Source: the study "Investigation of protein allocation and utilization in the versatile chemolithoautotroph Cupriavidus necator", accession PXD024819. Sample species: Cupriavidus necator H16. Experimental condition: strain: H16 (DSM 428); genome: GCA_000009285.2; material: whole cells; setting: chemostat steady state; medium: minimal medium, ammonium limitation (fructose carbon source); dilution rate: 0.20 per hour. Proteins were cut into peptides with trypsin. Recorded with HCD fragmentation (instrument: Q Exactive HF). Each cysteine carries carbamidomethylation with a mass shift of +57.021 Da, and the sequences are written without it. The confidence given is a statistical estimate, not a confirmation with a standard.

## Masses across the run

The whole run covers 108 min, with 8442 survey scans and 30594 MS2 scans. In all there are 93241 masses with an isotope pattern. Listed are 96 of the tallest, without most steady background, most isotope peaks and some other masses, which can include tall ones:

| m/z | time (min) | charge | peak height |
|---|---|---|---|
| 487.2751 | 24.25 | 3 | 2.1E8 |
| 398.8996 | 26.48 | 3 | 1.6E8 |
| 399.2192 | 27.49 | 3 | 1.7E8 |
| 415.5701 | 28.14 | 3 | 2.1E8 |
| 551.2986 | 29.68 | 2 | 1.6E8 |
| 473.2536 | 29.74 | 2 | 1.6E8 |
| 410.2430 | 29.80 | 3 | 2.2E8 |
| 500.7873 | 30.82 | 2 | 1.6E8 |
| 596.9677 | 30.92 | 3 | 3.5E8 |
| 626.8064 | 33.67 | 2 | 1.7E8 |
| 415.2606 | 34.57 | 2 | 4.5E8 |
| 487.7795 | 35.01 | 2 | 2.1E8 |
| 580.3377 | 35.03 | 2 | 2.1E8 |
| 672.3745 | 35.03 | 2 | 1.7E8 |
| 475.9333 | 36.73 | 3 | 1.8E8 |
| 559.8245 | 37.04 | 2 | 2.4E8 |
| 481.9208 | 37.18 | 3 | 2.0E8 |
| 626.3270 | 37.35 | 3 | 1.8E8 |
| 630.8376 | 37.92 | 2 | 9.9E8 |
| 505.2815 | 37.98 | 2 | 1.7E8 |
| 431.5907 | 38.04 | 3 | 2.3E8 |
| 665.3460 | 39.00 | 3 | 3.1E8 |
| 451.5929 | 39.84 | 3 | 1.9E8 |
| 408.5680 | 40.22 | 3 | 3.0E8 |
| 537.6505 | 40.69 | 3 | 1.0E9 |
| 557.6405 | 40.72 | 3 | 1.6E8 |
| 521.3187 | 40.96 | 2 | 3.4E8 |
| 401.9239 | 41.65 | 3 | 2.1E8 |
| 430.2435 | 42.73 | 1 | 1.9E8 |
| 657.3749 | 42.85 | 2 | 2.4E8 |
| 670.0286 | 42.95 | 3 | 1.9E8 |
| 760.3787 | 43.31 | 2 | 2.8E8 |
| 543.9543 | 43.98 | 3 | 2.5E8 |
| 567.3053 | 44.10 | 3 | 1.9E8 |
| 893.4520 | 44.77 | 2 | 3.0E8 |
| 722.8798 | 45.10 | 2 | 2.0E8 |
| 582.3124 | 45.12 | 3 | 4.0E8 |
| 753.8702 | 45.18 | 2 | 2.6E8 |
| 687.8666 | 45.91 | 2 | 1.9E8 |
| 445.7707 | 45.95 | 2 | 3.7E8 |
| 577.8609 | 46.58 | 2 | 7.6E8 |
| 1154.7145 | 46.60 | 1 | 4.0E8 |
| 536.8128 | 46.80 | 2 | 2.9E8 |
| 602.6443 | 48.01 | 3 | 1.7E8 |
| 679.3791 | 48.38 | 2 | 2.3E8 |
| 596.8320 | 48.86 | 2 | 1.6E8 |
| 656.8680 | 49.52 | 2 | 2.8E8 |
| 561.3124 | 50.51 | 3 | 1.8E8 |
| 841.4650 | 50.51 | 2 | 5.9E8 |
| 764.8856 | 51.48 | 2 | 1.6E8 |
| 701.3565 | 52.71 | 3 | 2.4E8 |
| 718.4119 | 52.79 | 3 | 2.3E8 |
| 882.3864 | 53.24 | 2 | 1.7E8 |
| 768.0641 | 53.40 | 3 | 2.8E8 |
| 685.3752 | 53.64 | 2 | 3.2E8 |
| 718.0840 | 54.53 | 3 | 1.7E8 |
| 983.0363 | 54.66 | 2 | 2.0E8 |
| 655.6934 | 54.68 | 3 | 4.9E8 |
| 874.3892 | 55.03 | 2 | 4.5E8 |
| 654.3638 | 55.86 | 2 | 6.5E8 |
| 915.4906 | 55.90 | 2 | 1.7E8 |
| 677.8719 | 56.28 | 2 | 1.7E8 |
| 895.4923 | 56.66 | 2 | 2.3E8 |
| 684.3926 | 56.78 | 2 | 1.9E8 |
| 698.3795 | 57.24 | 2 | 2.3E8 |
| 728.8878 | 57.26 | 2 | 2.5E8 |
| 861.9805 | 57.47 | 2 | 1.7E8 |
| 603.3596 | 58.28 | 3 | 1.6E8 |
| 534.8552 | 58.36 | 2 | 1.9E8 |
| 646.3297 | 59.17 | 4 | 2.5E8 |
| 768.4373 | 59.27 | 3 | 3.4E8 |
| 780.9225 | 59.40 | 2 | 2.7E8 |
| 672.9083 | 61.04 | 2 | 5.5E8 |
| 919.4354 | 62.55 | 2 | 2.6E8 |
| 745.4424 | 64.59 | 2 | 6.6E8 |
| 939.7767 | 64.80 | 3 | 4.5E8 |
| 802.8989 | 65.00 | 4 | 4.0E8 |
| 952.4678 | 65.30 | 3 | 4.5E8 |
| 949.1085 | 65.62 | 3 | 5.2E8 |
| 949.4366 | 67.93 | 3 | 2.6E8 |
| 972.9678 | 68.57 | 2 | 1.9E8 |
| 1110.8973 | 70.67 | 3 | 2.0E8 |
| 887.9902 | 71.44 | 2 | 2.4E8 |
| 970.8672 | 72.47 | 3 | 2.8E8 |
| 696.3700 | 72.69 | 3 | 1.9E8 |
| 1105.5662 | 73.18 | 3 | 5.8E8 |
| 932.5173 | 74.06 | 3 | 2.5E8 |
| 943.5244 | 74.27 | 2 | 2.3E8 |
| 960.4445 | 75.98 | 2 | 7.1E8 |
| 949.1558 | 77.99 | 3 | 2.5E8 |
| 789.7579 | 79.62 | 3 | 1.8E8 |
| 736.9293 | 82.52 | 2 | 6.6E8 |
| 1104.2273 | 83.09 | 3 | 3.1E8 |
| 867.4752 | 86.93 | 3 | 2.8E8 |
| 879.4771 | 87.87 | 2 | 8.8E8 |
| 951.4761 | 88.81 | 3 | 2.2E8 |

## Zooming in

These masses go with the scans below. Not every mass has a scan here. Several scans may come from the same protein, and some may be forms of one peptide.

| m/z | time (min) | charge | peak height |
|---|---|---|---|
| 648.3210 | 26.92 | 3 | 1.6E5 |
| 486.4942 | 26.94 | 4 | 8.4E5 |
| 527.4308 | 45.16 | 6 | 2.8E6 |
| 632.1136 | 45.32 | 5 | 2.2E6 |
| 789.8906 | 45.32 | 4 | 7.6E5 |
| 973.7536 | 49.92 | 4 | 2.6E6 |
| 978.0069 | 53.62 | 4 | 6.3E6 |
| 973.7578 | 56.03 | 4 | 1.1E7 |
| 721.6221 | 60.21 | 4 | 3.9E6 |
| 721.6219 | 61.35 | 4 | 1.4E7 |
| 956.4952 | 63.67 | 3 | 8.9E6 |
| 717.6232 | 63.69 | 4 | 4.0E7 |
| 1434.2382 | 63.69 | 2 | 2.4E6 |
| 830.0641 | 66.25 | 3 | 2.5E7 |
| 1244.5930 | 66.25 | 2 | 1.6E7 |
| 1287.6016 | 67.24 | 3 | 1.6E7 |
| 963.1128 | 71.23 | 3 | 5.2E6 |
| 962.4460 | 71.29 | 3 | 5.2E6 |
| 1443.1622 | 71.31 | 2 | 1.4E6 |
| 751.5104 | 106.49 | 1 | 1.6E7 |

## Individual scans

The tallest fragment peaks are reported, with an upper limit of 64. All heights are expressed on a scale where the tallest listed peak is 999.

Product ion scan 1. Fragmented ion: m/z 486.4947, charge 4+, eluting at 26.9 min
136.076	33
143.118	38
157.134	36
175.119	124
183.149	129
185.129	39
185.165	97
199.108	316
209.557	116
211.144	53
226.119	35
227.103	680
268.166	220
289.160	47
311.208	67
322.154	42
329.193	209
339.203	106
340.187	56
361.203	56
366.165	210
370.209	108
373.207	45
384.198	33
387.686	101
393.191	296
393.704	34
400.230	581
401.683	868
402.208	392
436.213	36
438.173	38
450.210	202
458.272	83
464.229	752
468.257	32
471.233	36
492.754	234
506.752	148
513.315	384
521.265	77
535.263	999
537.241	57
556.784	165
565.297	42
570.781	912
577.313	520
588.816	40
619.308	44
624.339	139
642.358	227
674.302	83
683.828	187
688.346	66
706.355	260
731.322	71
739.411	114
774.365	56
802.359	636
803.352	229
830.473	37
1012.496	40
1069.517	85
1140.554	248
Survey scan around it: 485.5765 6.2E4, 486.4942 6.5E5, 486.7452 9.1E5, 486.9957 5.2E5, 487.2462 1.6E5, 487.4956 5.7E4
Best match: AGGHDVHGAPLGAPEIAAM(ox)R (prob. 99%)
From: Transketolase, chromosomal (cbbTC, P21725) (or a close relative)
Peaks accounted for:
| m/z | ion |
|---|---|
| 157.134 | int. IA-CO |
| 175.119 | y1+ |
| 183.149 | int. PL-CO |
| 185.129 | int. IA |
| 199.108 | int. PE-CO |
| 211.144 | int. PL |
| 226.119 | int. GAP |
| 227.103 | int. PE |
| 268.166 | int. PLG |
| 289.160 | y5++ |
| 322.154 | y2+ |
| 329.193 | y3-CH4SO+ |
| 339.203 | int. GAPL |
| 340.187 | int. PEI |
| 366.165 | b8++ |
| 370.209 | y7-CH4SO++ |
| 393.191 | y3+ |
| 400.230 | y4-CH4SO+ |
| 401.683 | b9++ |
| 402.208 | y7++ |
| 438.173 | b5+ |
| 450.210 | b10++ |
| 464.229 | y4+ |
| 506.752 | b11++ |
| 513.315 | y5-CH4SO+ |
| 535.263 | b12++ |
| 537.241 | b6+ |
| 565.297 | int. PLGAPE |
| 570.781 | b13++ |
| 577.313 | y5+ |
| 619.308 | b14++ |
| 642.358 | y6-CH4SO+ |
| 674.302 | b7+ |
| 683.828 | b15++ |
| 688.346 | y6-H2O+ |
| 706.355 | y6+ |
| 731.322 | b8+ |
| 739.411 | y7-CH4SO+ |
| 774.365 | a9+ |
| 802.359 | b9+ |
| 1012.496 | b11+ |
| 1069.517 | b12+ |
| 1140.554 | b13+ |

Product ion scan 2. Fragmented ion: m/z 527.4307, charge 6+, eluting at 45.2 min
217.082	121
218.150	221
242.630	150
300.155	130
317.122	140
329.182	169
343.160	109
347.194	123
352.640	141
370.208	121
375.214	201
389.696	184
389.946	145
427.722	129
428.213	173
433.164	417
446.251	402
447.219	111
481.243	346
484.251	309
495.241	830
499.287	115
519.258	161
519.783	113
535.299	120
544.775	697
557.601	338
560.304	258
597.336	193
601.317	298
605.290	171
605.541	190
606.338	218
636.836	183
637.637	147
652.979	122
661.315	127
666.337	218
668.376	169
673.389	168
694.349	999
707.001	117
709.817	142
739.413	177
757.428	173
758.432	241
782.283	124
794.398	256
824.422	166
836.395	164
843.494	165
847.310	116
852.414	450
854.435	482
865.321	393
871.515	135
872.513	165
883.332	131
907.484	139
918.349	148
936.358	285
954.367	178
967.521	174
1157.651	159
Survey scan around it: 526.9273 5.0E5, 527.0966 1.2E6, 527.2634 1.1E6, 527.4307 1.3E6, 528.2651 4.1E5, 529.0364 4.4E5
Best match: RFAAYGWHVIADVDGHDAHALDAALHEAK isolated at M+3 (prob. 99%)
From: Transketolase, chromosomal (cbbTC, P21725) (or a close relative)
Peaks accounted for:
| m/z | ion |
|---|---|
| 218.150 | y2+ |
| 242.630 | y4++ |
| 300.155 | int. IAD |
| 329.182 | y3-H2O+ |
| 347.194 | y3+ |
| 370.208 | y7++ |
| 375.214 | b3+ |
| 427.722 | y8++ |
| 446.251 | b4+ |
| 484.251 | y4+ |
| 495.241 | b8++ |
| 519.258 | y15+++ |
| 519.783 | y10++ |
| 544.775 | b9++ |
| 557.601 | y16+++ |
| 597.336 | y5+ |
| 601.317 | b10++ |
| 636.836 | b11++ |
| 637.637 | b17+++ |
| 661.315 | b18+++ |
| 666.337 | b6+ |
| 668.376 | y6+ |
| 694.349 | b12++ |
| 707.001 | b19+++ |
| 739.413 | y7+ |
| 824.422 | a7+ |
| 852.414 | b7+ |
| 854.435 | y8+ |
| 967.521 | y9+ |

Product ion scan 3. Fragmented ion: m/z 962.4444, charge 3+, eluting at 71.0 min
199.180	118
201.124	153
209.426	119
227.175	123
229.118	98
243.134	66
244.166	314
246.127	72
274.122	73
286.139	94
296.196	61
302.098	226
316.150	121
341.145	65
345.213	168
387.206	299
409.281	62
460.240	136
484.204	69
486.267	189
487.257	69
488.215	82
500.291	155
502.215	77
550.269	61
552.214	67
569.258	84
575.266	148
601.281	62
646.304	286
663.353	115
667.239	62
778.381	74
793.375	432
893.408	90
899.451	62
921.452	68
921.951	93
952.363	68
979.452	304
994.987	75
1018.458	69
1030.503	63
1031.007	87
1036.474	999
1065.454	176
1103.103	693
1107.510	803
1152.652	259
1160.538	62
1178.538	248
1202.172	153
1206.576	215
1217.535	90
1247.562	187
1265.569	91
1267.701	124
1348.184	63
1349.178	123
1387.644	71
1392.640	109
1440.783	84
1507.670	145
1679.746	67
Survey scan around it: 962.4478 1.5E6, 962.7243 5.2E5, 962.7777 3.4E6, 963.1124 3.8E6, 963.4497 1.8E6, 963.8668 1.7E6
Best match: LICLYDDN(deam)GISIDGEVAGWFADDTPK (prob. 95%)
From: Transketolase, chromosomal (cbbTC, P21725) (or a close relative)
Peaks accounted for:
| m/z | ion |
|---|---|
| 199.180 | a2+ |
| 201.124 | int. IS |
| 227.175 | b2+ |
| 229.118 | int. ID |
| 244.166 | y2+ |
| 246.127 | int. IC-CO |
| 274.122 | int. IC |
| 286.139 | int. N(deam)GI |
| 302.098 | int. DGE |
| 316.150 | int. SID |
| 345.213 | y3+ |
| 387.206 | b3+ |
| 460.240 | y4+ |
| 500.291 | b4+ |
| 550.269 | int. ICLY |
| 552.214 | int. CLYD |
| 575.266 | y5+ |
| 646.304 | y6+ |
| 663.353 | b5+ |
| 778.381 | b6+ |
| 793.375 | y7+ |
| 893.408 | b7+ |
| 979.452 | y8+ |
| 1018.458 | y9-H2O+ |
| 1036.474 | y9+ |
| 1065.454 | b9+ |
| 1107.510 | y10+ |
| 1160.538 | b10-H2O+ |
| 1178.538 | b10+ |
| 1206.576 | y11+ |
| 1247.562 | b11-H2O+ |
| 1265.569 | b11+ |
| 1392.640 | y13+ |
| 1507.670 | y14+ |
| 1679.746 | b15+ |

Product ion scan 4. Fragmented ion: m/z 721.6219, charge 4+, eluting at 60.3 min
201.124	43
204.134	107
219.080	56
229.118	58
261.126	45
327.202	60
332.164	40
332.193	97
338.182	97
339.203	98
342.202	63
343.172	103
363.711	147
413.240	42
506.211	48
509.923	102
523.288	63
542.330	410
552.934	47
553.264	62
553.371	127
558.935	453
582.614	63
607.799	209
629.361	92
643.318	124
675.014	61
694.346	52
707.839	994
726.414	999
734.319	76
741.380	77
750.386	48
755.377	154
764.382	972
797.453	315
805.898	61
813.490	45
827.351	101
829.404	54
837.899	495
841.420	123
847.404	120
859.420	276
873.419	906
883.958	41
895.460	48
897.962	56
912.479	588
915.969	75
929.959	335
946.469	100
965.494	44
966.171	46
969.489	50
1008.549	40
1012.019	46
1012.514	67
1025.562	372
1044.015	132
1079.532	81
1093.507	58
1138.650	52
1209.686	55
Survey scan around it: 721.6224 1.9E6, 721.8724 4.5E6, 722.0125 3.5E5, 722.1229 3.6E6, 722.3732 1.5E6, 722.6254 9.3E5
Best match: RADGRLPEGFDAELM(ox)ALLDAPSPLQGK (prob. 99%)
From: Transketolase, chromosomal (cbbTC, P21725) (or a close relative)
Peaks accounted for:
| m/z | ion |
|---|---|
| 201.124 | int. LD-CO |
| 204.134 | y2+ |
| 219.080 | int. M(ox)A |
| 229.118 | int. LD |
| 261.126 | int. LM(ox) |
| 332.164 | int. LM(ox)A |
| 332.193 | y3+ |
| 339.203 | int. PLQ |
| 342.202 | int. LLD |
| 343.172 | b3+ |
| 363.711 | y7++ |
| 413.240 | int. ALLD |
| 509.923 | b14+++ |
| 523.288 | int. PSPLQ |
| 542.330 | y5+ |
| 558.935 | b15+++ |
| 582.614 | b16+++ |
| 607.799 | b11++ |
| 629.361 | y6+ |
| 643.318 | b12++ |
| 707.839 | b13++ |
| 726.414 | y7+ |
| 755.377 | b14-H2O++ |
| 764.382 | b14++ |
| 797.453 | y8+ |
| 837.899 | b15++ |
| 873.419 | b16++ |
| 883.958 | y17-H2O++ |
| 912.479 | y9+ |
| 929.959 | b17++ |
| 1025.562 | y10+ |
| 1044.015 | b19++ |
| 1079.532 | b20++ |
| 1138.650 | y11+ |
| 1209.686 | y12+ |

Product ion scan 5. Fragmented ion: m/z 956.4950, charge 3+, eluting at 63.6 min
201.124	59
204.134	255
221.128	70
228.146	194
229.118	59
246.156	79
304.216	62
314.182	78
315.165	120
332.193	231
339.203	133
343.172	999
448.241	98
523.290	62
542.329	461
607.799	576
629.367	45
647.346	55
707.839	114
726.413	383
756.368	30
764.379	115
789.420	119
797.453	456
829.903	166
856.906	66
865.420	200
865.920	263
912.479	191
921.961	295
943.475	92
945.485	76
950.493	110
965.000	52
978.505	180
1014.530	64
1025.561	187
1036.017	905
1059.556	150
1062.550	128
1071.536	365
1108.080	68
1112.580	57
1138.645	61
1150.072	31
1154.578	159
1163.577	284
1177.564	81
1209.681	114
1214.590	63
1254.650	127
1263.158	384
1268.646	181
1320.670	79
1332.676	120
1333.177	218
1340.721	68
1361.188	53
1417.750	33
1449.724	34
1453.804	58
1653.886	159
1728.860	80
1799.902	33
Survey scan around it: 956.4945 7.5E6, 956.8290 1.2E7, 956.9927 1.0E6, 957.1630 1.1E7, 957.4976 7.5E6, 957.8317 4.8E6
Against scan 4, this peptide measures about 16.00 Da lighter. The peaks in common include scan 4's y5+, y6+, y7+, y8+, y9+, y10+, y11+ and y12+. Moved by the same mass, divided by the ion's charge: that scan's b15++ to 829.903, b16++ to 865.420, b17++ to 921.961, b19++ to 1036.017, b20++ to 1071.536.
Best match: RADGRLPEGFDAELMALLDAPSPLQGK (prob. 99%)
From: Transketolase, chromosomal (cbbTC, P21725) (or a close relative)
Peaks accounted for:
| m/z | ion |
|---|---|
| 201.124 | int. LD-CO |
| 204.134 | y2+ |
| 228.146 | b2+ |
| 229.118 | int. LD |
| 314.182 | y3-H2O+ |
| 315.165 | y3-NH3+ |
| 332.193 | y3+ |
| 339.203 | int. PLQ |
| 343.172 | b3+ |
| 448.241 | b8++ |
| 523.290 | int. PSPLQ |
| 542.329 | y5+ |
| 607.799 | b11++ |
| 629.367 | y6+ |
| 707.839 | b13++ |
| 726.413 | y7+ |
| 764.379 | b14++ |
| 797.453 | y8+ |
| 829.903 | b15++ |
| 856.906 | b16-NH3++ |
| 865.420 | b16++ |
| 865.920 | b16++ isotope |
| 912.479 | y9+ |
| 921.961 | b17++ |
| 950.493 | p-H2O+++ |
| 978.505 | b18++ |
| 1025.561 | y10+ |
| 1036.017 | b19++ |
| 1071.536 | b20++ |
| 1138.645 | y11+ |
| 1154.578 | b22-H2O++ |
| 1163.577 | b22++ |
| 1209.681 | y12+ |
| 1214.590 | b11+ |
| 1254.650 | y24-NH3++ |
| 1263.158 | y24++ |
| 1268.646 | b24++ |
| 1320.670 | y25++ |
| 1332.676 | b25++ |
| 1333.177 | b25++ isotope |
| 1340.721 | y13+ |
| 1361.188 | b26++ |
| 1453.804 | y14+ |
| 1653.886 | y16+ |

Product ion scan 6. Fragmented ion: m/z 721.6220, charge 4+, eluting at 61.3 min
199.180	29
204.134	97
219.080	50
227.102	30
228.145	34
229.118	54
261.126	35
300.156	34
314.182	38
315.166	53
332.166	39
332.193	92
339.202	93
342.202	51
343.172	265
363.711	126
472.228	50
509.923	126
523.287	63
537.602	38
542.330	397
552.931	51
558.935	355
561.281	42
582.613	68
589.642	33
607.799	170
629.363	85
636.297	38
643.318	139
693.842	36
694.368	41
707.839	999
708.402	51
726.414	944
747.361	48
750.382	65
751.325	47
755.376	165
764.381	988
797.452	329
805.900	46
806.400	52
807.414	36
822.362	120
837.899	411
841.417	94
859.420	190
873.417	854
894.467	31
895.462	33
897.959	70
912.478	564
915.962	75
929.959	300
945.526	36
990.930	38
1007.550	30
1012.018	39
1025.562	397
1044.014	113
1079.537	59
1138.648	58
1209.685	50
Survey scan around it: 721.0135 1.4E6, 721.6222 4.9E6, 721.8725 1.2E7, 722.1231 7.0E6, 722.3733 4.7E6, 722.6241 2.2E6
Same precursor as scan 4. The peaks in common include scan 4's y6+, y7+, y7++, y8+, y9+, y10+, y11+ and y12+.
Best match: RADGRLPEGFDAELM(ox)ALLDAPSPLQGK (prob. 99%)
From: Transketolase, chromosomal (cbbTC, P21725) (or a close relative)
Peaks accounted for:
| m/z | ion |
|---|---|
| 204.134 | y2+ |
| 219.080 | int. M(ox)A |
| 227.102 | int. PE |
| 228.145 | b2+ |
| 229.118 | int. LD |
| 261.126 | int. LM(ox) |
| 300.156 | int. LDA |
| 314.182 | y3-H2O+ |
| 315.166 | y3-NH3+ |
| 332.166 | int. LM(ox)A |
| 332.193 | y3+ |
| 339.202 | int. PLQ |
| 342.202 | int. LLD |
| 343.172 | b3+ |
| 363.711 | y7++ |
| 472.228 | b13+++ |
| 509.923 | b14+++ |
| 523.287 | int. PSPLQ |
| 542.330 | y5+ |
| 558.935 | b15+++ |
| 582.613 | b16+++ |
| 607.799 | b11++ |
| 629.363 | y6+ |
| 643.318 | b12++ |
| 707.839 | b13++ |
| 708.402 | y7-H2O+ |
| 726.414 | y7+ |
| 755.376 | b14-H2O++ |
| 764.381 | b14++ |
| 797.452 | y8+ |
| 837.899 | b15++ |
| 873.417 | b16++ |
| 894.467 | y9-H2O+ |
| 912.478 | y9+ |
| 929.959 | b17++ |
| 1007.550 | y10-H2O+ |
| 1025.562 | y10+ |
| 1044.014 | b19++ |
| 1079.537 | b20++ |
| 1138.648 | y11+ |
| 1209.685 | y12+ |

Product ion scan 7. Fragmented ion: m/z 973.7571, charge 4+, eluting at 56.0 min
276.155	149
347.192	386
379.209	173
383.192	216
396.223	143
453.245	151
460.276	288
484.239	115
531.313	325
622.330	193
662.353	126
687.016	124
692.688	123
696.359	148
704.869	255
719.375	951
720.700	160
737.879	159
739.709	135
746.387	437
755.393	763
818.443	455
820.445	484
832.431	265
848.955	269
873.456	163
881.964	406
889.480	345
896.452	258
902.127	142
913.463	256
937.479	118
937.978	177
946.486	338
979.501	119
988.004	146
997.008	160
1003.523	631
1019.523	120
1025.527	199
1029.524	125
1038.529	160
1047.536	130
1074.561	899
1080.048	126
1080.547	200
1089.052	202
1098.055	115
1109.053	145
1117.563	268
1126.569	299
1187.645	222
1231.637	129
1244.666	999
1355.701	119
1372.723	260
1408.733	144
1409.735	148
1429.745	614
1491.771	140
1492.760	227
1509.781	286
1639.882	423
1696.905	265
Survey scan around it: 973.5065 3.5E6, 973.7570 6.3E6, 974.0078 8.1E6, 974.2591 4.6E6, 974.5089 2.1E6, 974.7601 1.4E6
Best match: QLHAATPGHPELGVTPGVETTTGPLGQGLANAVGMALAEK isolated at M+1 (prob. 99%)
From: Transketolase, chromosomal (cbbTC, P21725)
Peaks accounted for:
| m/z | ion |
|---|---|
| 276.155 | y2+ |
| 347.192 | y3+ |
| 379.209 | b3+ |
| 383.192 | int. PGVE |
| 396.223 | int. PLGQ |
| 453.245 | int. PLGQG |
| 460.276 | y4+ |
| 484.239 | int. PGVET |
| 531.313 | y5+ |
| 622.330 | b6+ |
| 662.353 | y6+ |
| 696.359 | b14-NH3++ |
| 704.869 | b14++ |
| 746.387 | b15-H2O++ |
| 755.393 | b15++ |
| 818.443 | y8+ |
| 820.445 | y17++ |
| 832.431 | b17++ |
| 848.955 | y18++ |
| 873.456 | b18-NH3++ |
| 881.964 | b18++ |
| 889.480 | y9+ |
| 902.127 | b28+++ |
| 913.463 | b9+ |
| 937.479 | b19-H2O++ |
| 937.978 | b19-NH3++ |
| 946.486 | b19++ |
| 988.004 | b20-H2O++ |
| 997.008 | b20++ |
| 1003.523 | y10+ |
| 1038.529 | b21-H2O++ |
| 1047.536 | b21++ |
| 1074.561 | y11+ |
| 1089.052 | b22-H2O++ |
| 1098.055 | b22++ |
| 1117.563 | b23-H2O++ |
| 1126.569 | b23++ |
| 1187.645 | y12+ |
| 1231.637 | b25++ |
| 1244.666 | y13+ |
| 1355.701 | y14-NH3+ |
| 1372.723 | y14+ |
| 1408.733 | b14+ |
| 1409.735 | b14+ isotope |
| 1429.745 | y15+ |
| 1491.771 | b15-H2O+ |
| 1492.760 | b15-NH3+ |
| 1509.781 | b15+ |
| 1639.882 | y17+ |
| 1696.905 | y18+ |

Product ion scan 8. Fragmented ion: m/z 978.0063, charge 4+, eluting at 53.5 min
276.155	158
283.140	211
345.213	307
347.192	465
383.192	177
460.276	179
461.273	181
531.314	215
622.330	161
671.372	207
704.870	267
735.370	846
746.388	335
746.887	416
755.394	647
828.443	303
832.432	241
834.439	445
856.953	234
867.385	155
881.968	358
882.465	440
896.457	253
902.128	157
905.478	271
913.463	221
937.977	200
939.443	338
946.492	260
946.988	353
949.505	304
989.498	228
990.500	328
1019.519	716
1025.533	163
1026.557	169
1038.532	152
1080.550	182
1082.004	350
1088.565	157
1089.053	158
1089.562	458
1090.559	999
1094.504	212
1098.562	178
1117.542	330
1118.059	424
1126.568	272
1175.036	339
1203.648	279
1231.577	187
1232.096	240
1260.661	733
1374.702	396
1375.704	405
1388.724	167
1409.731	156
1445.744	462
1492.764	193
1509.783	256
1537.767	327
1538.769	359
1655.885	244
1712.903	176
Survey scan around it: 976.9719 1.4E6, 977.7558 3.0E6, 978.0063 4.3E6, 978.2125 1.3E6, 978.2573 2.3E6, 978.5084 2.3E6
Best match: QLHAATPGHPELGVTPGVETTTGPLGQGLANAVGM(ox)ALAEK isolated at M+2 (prob. 99%)
From: Transketolase, chromosomal (cbbTC, P21725)
Peaks accounted for:
| m/z | ion |
|---|---|
| 276.155 | y2+ |
| 347.192 | y3+ |
| 383.192 | int. PGVE |
| 460.276 | y4+ |
| 531.314 | y5+ |
| 622.330 | b6+ |
| 671.372 | y7-CH4SO+ |
| 704.870 | b14++ |
| 735.370 | y7+ |
| 746.388 | b15-H2O++ |
| 746.887 | b15-NH3++ |
| 755.394 | b15++ |
| 828.443 | y17++ |
| 832.432 | b17++ |
| 834.439 | y8+ |
| 856.953 | y18++ |
| 881.968 | b18++ |
| 882.465 | b18++ isotope |
| 902.128 | b28+++ |
| 905.478 | y9+ |
| 913.463 | b9+ |
| 937.977 | b19-NH3++ |
| 946.492 | b19++ |
| 946.988 | b19++ isotope |
| 1019.519 | y10+ |
| 1026.557 | y11-CH4SO+ |
| 1038.532 | b21-H2O++ |
| 1089.053 | b22-H2O++ |
| 1089.562 | b22-H2O++ isotope |
| 1090.559 | y11+ |
| 1118.059 | b23-NH3++ |
| 1126.568 | b23++ |
| 1203.648 | y12+ |
| 1260.661 | y13+ |
| 1388.724 | y14+ |
| 1445.744 | y15+ |
| 1492.764 | b15-NH3+ |
| 1509.783 | b15+ |
| 1655.885 | y17+ |
| 1712.903 | y18+ |

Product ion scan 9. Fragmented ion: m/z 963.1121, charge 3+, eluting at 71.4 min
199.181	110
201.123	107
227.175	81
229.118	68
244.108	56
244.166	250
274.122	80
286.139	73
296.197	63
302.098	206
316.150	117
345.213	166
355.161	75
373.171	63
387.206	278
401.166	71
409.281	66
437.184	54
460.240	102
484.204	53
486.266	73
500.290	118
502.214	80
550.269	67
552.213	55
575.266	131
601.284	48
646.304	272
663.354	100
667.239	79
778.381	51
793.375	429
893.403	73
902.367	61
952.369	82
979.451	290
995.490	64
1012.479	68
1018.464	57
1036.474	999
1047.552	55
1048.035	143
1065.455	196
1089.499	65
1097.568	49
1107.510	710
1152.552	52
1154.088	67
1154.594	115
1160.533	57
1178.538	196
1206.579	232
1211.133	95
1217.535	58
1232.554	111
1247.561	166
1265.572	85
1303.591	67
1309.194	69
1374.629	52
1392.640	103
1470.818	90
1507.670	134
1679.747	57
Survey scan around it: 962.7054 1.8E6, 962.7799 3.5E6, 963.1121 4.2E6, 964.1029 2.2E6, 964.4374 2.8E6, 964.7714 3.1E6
Best match: LICLYDDN(deam)GISIDGEVAGWFADDTPK isolated at M+2 (prob. 90%)
From: Transketolase, chromosomal (cbbTC, P21725) (or a close relative)
Peaks accounted for:
| m/z | ion |
|---|---|
| 199.181 | a2+ |
| 201.123 | int. IS |
| 227.175 | b2+ |
| 229.118 | int. ID |
| 244.108 | int. GW |
| 244.166 | y2+ |
| 274.122 | int. IC |
| 286.139 | int. N(deam)GI |
| 302.098 | int. DGE |
| 316.150 | int. SID |
| 345.213 | y3+ |
| 373.171 | int. N(deam)GIS |
| 387.206 | b3+ |
| 401.166 | int. DN(deam)GI |
| 437.184 | int. CLY |
| 460.240 | y4+ |
| 500.290 | b4+ |
| 550.269 | int. ICLY |
| 552.213 | int. CLYD |
| 575.266 | y5+ |
| 646.304 | y6+ |
| 663.354 | b5+ |
| 778.381 | b6+ |
| 793.375 | y7+ |
| 893.403 | b7+ |
| 979.451 | y8+ |
| 1018.464 | y9-H2O+ |
| 1036.474 | y9+ |
| 1065.455 | b9+ |
| 1089.499 | y10-H2O+ |
| 1107.510 | y10+ |
| 1160.533 | b10-H2O+ |
| 1178.538 | b10+ |
| 1206.579 | y11+ |
| 1247.561 | b11-H2O+ |
| 1265.572 | b11+ |
| 1374.629 | y13-H2O+ |
| 1392.640 | y13+ |
| 1507.670 | y14+ |
| 1679.747 | b15+ |

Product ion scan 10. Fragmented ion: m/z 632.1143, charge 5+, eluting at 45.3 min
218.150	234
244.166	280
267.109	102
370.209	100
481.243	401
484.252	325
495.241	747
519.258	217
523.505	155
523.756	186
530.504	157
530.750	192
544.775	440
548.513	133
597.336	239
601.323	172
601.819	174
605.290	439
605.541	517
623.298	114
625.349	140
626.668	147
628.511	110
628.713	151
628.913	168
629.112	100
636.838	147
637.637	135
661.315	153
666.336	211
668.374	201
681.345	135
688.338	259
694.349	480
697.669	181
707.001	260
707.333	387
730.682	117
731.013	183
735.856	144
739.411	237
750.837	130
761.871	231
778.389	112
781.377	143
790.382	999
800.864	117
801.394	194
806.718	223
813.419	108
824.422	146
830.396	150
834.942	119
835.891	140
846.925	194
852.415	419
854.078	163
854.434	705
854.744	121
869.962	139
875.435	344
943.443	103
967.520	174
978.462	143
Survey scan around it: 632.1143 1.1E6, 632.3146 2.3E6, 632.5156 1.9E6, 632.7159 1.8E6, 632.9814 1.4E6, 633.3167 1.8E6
Best match: RFAAYGWHVIADVDGHDAHALDAALHEAK (prob. 99%)
From: Transketolase, chromosomal (cbbTC, P21725) (or a close relative)
Peaks accounted for:
| m/z | ion |
|---|---|
| 218.150 | y2+ |
| 267.109 | int. HE |
| 370.209 | y7++ |
| 484.252 | y4+ |
| 495.241 | b8++ |
| 519.258 | y15+++ |
| 544.775 | b9++ |
| 597.336 | y5+ |
| 601.323 | b10++ |
| 601.819 | b10++ isotope |
| 628.511 | p-H2O^5 |
| 628.713 | p-NH3^5 |
| 628.913 | p-NH3^5 isotope |
| 629.112 | p-NH3^5 2nd isotope |
| 636.838 | b11++ |
| 637.637 | b17+++ |
| 661.315 | b18+++ |
| 666.336 | b6+ |
| 668.374 | y6+ |
| 681.345 | y13++ |
| 694.349 | b12++ |
| 707.001 | b19+++ |
| 707.333 | b19+++ isotope |
| 730.682 | b20+++ |
| 731.013 | b20+++ isotope |
| 739.411 | y7+ |
| 778.389 | y15++ |
| 801.394 | b14++ |
| 806.718 | b22+++ |
| 824.422 | a7+ |
| 830.396 | b23+++ |
| 835.891 | y16++ |
| 852.415 | b7+ |
| 854.078 | b24+++ |
| 854.434 | y8+ |
| 967.520 | y9+ |
| 978.462 | y19++ |

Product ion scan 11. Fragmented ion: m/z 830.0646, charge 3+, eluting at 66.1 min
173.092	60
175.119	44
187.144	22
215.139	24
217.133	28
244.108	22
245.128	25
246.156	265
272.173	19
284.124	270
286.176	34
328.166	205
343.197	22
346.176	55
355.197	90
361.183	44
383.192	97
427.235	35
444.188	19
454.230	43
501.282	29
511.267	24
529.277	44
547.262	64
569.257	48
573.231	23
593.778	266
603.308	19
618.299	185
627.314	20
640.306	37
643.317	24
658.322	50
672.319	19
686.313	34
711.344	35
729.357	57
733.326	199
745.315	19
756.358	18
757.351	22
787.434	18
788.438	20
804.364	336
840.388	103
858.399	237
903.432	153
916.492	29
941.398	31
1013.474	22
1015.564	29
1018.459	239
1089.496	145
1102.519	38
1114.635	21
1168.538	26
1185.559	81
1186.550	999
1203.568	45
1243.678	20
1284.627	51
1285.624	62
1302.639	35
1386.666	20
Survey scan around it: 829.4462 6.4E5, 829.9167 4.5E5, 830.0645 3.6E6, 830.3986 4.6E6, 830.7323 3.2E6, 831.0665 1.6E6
Best match: TALGWEAEPFTVPADVADAWDAR (prob. 99%)
From: Transketolase, chromosomal (cbbTC, P21725) (or a close relative)
Peaks accounted for:
| m/z | ion |
|---|---|
| 173.092 | b2+ |
| 175.119 | y1+ |
| 217.133 | int. PF-CO |
| 244.108 | int. GW |
| 245.128 | int. PF |
| 246.156 | y2+ |
| 284.124 | int. PAD |
| 286.176 | b3+ |
| 328.166 | int. PFT-H2O |
| 343.197 | b4+ |
| 346.176 | int. PFT |
| 361.183 | y3+ |
| 383.192 | int. VPAD |
| 444.188 | int. GWEA |
| 454.230 | int. PADVA |
| 501.282 | a5+ |
| 511.267 | b5-H2O+ |
| 529.277 | b5+ |
| 547.262 | y4+ |
| 569.257 | int. PADVAD |
| 593.778 | y11++ |
| 618.299 | y5+ |
| 640.306 | b6-H2O+ |
| 643.317 | y12++ |
| 658.322 | b6+ |
| 711.344 | b7-H2O+ |
| 729.357 | b7+ |
| 733.326 | y6+ |
| 804.364 | y7+ |
| 840.388 | b8-H2O+ |
| 858.399 | b8+ |
| 903.432 | y8+ |
| 1018.459 | y9+ |
| 1089.496 | y10+ |
| 1102.519 | b10+ |
| 1168.538 | y11-H2O+ |
| 1185.559 | b11-H2O+ |
| 1186.550 | y11+ |
| 1203.568 | b11+ |
| 1284.627 | b12-H2O+ |
| 1285.624 | y12+ |
| 1302.639 | b12+ |
| 1386.666 | y13+ |

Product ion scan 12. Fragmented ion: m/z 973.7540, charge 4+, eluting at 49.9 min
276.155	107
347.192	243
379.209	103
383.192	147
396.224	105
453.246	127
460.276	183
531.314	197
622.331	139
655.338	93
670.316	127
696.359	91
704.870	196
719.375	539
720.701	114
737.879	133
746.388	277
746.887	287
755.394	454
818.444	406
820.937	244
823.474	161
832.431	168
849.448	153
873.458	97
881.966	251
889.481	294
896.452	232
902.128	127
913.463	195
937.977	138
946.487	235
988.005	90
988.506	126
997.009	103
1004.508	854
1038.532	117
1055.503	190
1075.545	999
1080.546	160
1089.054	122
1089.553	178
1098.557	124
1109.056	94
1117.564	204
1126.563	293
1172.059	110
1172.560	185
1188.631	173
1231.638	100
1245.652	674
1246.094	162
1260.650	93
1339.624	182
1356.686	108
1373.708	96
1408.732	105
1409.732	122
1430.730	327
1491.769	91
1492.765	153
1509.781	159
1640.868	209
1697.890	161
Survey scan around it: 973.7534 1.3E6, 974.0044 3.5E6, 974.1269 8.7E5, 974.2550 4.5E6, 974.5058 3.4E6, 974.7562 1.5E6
Best match: QLHAATPGHPELGVTPGVETTTGPLGQGLAN(deam)AVGMALAEK (prob. 99%)
From: Transketolase, chromosomal (cbbTC, P21725)
Peaks accounted for:
| m/z | ion |
|---|---|
| 276.155 | y2+ |
| 347.192 | y3+ |
| 379.209 | b3+ |
| 383.192 | int. PGVE |
| 396.224 | int. PLGQ |
| 453.246 | int. PLGQG |
| 460.276 | y4+ |
| 531.314 | y5+ |
| 622.331 | b6+ |
| 655.338 | b13++ |
| 696.359 | b14-NH3++ |
| 704.870 | b14++ |
| 746.388 | b15-H2O++ |
| 746.887 | b15-NH3++ |
| 755.394 | b15++ |
| 818.444 | y8+ |
| 820.937 | y17++ |
| 832.431 | b17++ |
| 849.448 | y18++ |
| 873.458 | b18-NH3++ |
| 881.966 | b18++ |
| 889.481 | y9+ |
| 902.128 | b28+++ |
| 913.463 | b9+ |
| 937.977 | b19-NH3++ |
| 946.487 | b19++ |
| 988.005 | b20-H2O++ |
| 988.506 | b20-NH3++ |
| 997.009 | b20++ |
| 1004.508 | y10+ |
| 1038.532 | b21-H2O++ |
| 1075.545 | y11+ |
| 1089.054 | b22-H2O++ |
| 1089.553 | b22-NH3++ |
| 1117.564 | b23-H2O++ |
| 1126.563 | b23++ |
| 1188.631 | y12+ |
| 1231.638 | b25++ |
| 1245.652 | y13+ |
| 1356.686 | y14-NH3+ |
| 1373.708 | y14+ |
| 1408.732 | b14+ |
| 1409.732 | b14+ isotope |
| 1430.730 | y15+ |
| 1491.769 | b15-H2O+ |
| 1492.765 | b15-NH3+ |
| 1509.781 | b15+ |
| 1640.868 | y17+ |
| 1697.890 | y18+ |

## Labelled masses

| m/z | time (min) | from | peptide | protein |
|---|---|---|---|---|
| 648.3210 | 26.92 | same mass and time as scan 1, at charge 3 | AGGHDVHGAPLGAPEIAAM(ox)R | cbbTC (or a close relative) |
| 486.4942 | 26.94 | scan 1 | AGGHDVHGAPLGAPEIAAM(ox)R | cbbTC (or a close relative) |
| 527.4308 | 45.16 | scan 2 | RFAAYGWHVIADVDGHDAHALDAALHEAK isolated at M+3 | cbbTC (or a close relative) |
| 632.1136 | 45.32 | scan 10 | RFAAYGWHVIADVDGHDAHALDAALHEAK | cbbTC (or a close relative) |
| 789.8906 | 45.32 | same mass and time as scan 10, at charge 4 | RFAAYGWHVIADVDGHDAHALDAALHEAK | cbbTC (or a close relative) |
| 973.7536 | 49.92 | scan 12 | QLHAATPGHPELGVTPGVETTTGPLGQGLAN(deam)AVGMALAEK | cbbTC |
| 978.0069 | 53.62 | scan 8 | QLHAATPGHPELGVTPGVETTTGPLGQGLANAVGM(ox)ALAEK isolated at M+2 | cbbTC |
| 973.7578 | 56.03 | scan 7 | QLHAATPGHPELGVTPGVETTTGPLGQGLANAVGMALAEK isolated at M+1 | cbbTC |
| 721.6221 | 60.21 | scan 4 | RADGRLPEGFDAELM(ox)ALLDAPSPLQGK | cbbTC (or a close relative) |
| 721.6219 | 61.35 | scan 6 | RADGRLPEGFDAELM(ox)ALLDAPSPLQGK | cbbTC (or a close relative) |
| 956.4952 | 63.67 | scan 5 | RADGRLPEGFDAELMALLDAPSPLQGK | cbbTC (or a close relative) |
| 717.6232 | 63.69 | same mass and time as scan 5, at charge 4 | RADGRLPEGFDAELMALLDAPSPLQGK | cbbTC (or a close relative) |
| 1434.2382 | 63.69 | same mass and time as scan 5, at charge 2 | RADGRLPEGFDAELMALLDAPSPLQGK | cbbTC (or a close relative) |
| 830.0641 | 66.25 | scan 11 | TALGWEAEPFTVPADVADAWDAR | cbbTC (or a close relative) |
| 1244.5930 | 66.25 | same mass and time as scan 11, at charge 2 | TALGWEAEPFTVPADVADAWDAR | cbbTC (or a close relative) |
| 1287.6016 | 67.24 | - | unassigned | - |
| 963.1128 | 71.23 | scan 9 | LICLYDDN(deam)GISIDGEVAGWFADDTPK isolated at M+2 | cbbTC (or a close relative) |
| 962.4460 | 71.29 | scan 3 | LICLYDDN(deam)GISIDGEVAGWFADDTPK | cbbTC (or a close relative) |
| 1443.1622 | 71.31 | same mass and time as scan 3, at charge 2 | LICLYDDN(deam)GISIDGEVAGWFADDTPK | cbbTC (or a close relative) |
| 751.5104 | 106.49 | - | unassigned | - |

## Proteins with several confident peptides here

- Scans 1, 2, 3, 4, 5, 6, 7, 8, 9, 10, 11 and 12: 6 peptides of Transketolase, chromosomal (cbbTC, P21725). These scans cover residues 98-137, 184-238, 261-303 and 334-360 of its 670 residues. 5 of the peptides could also come from a close relative.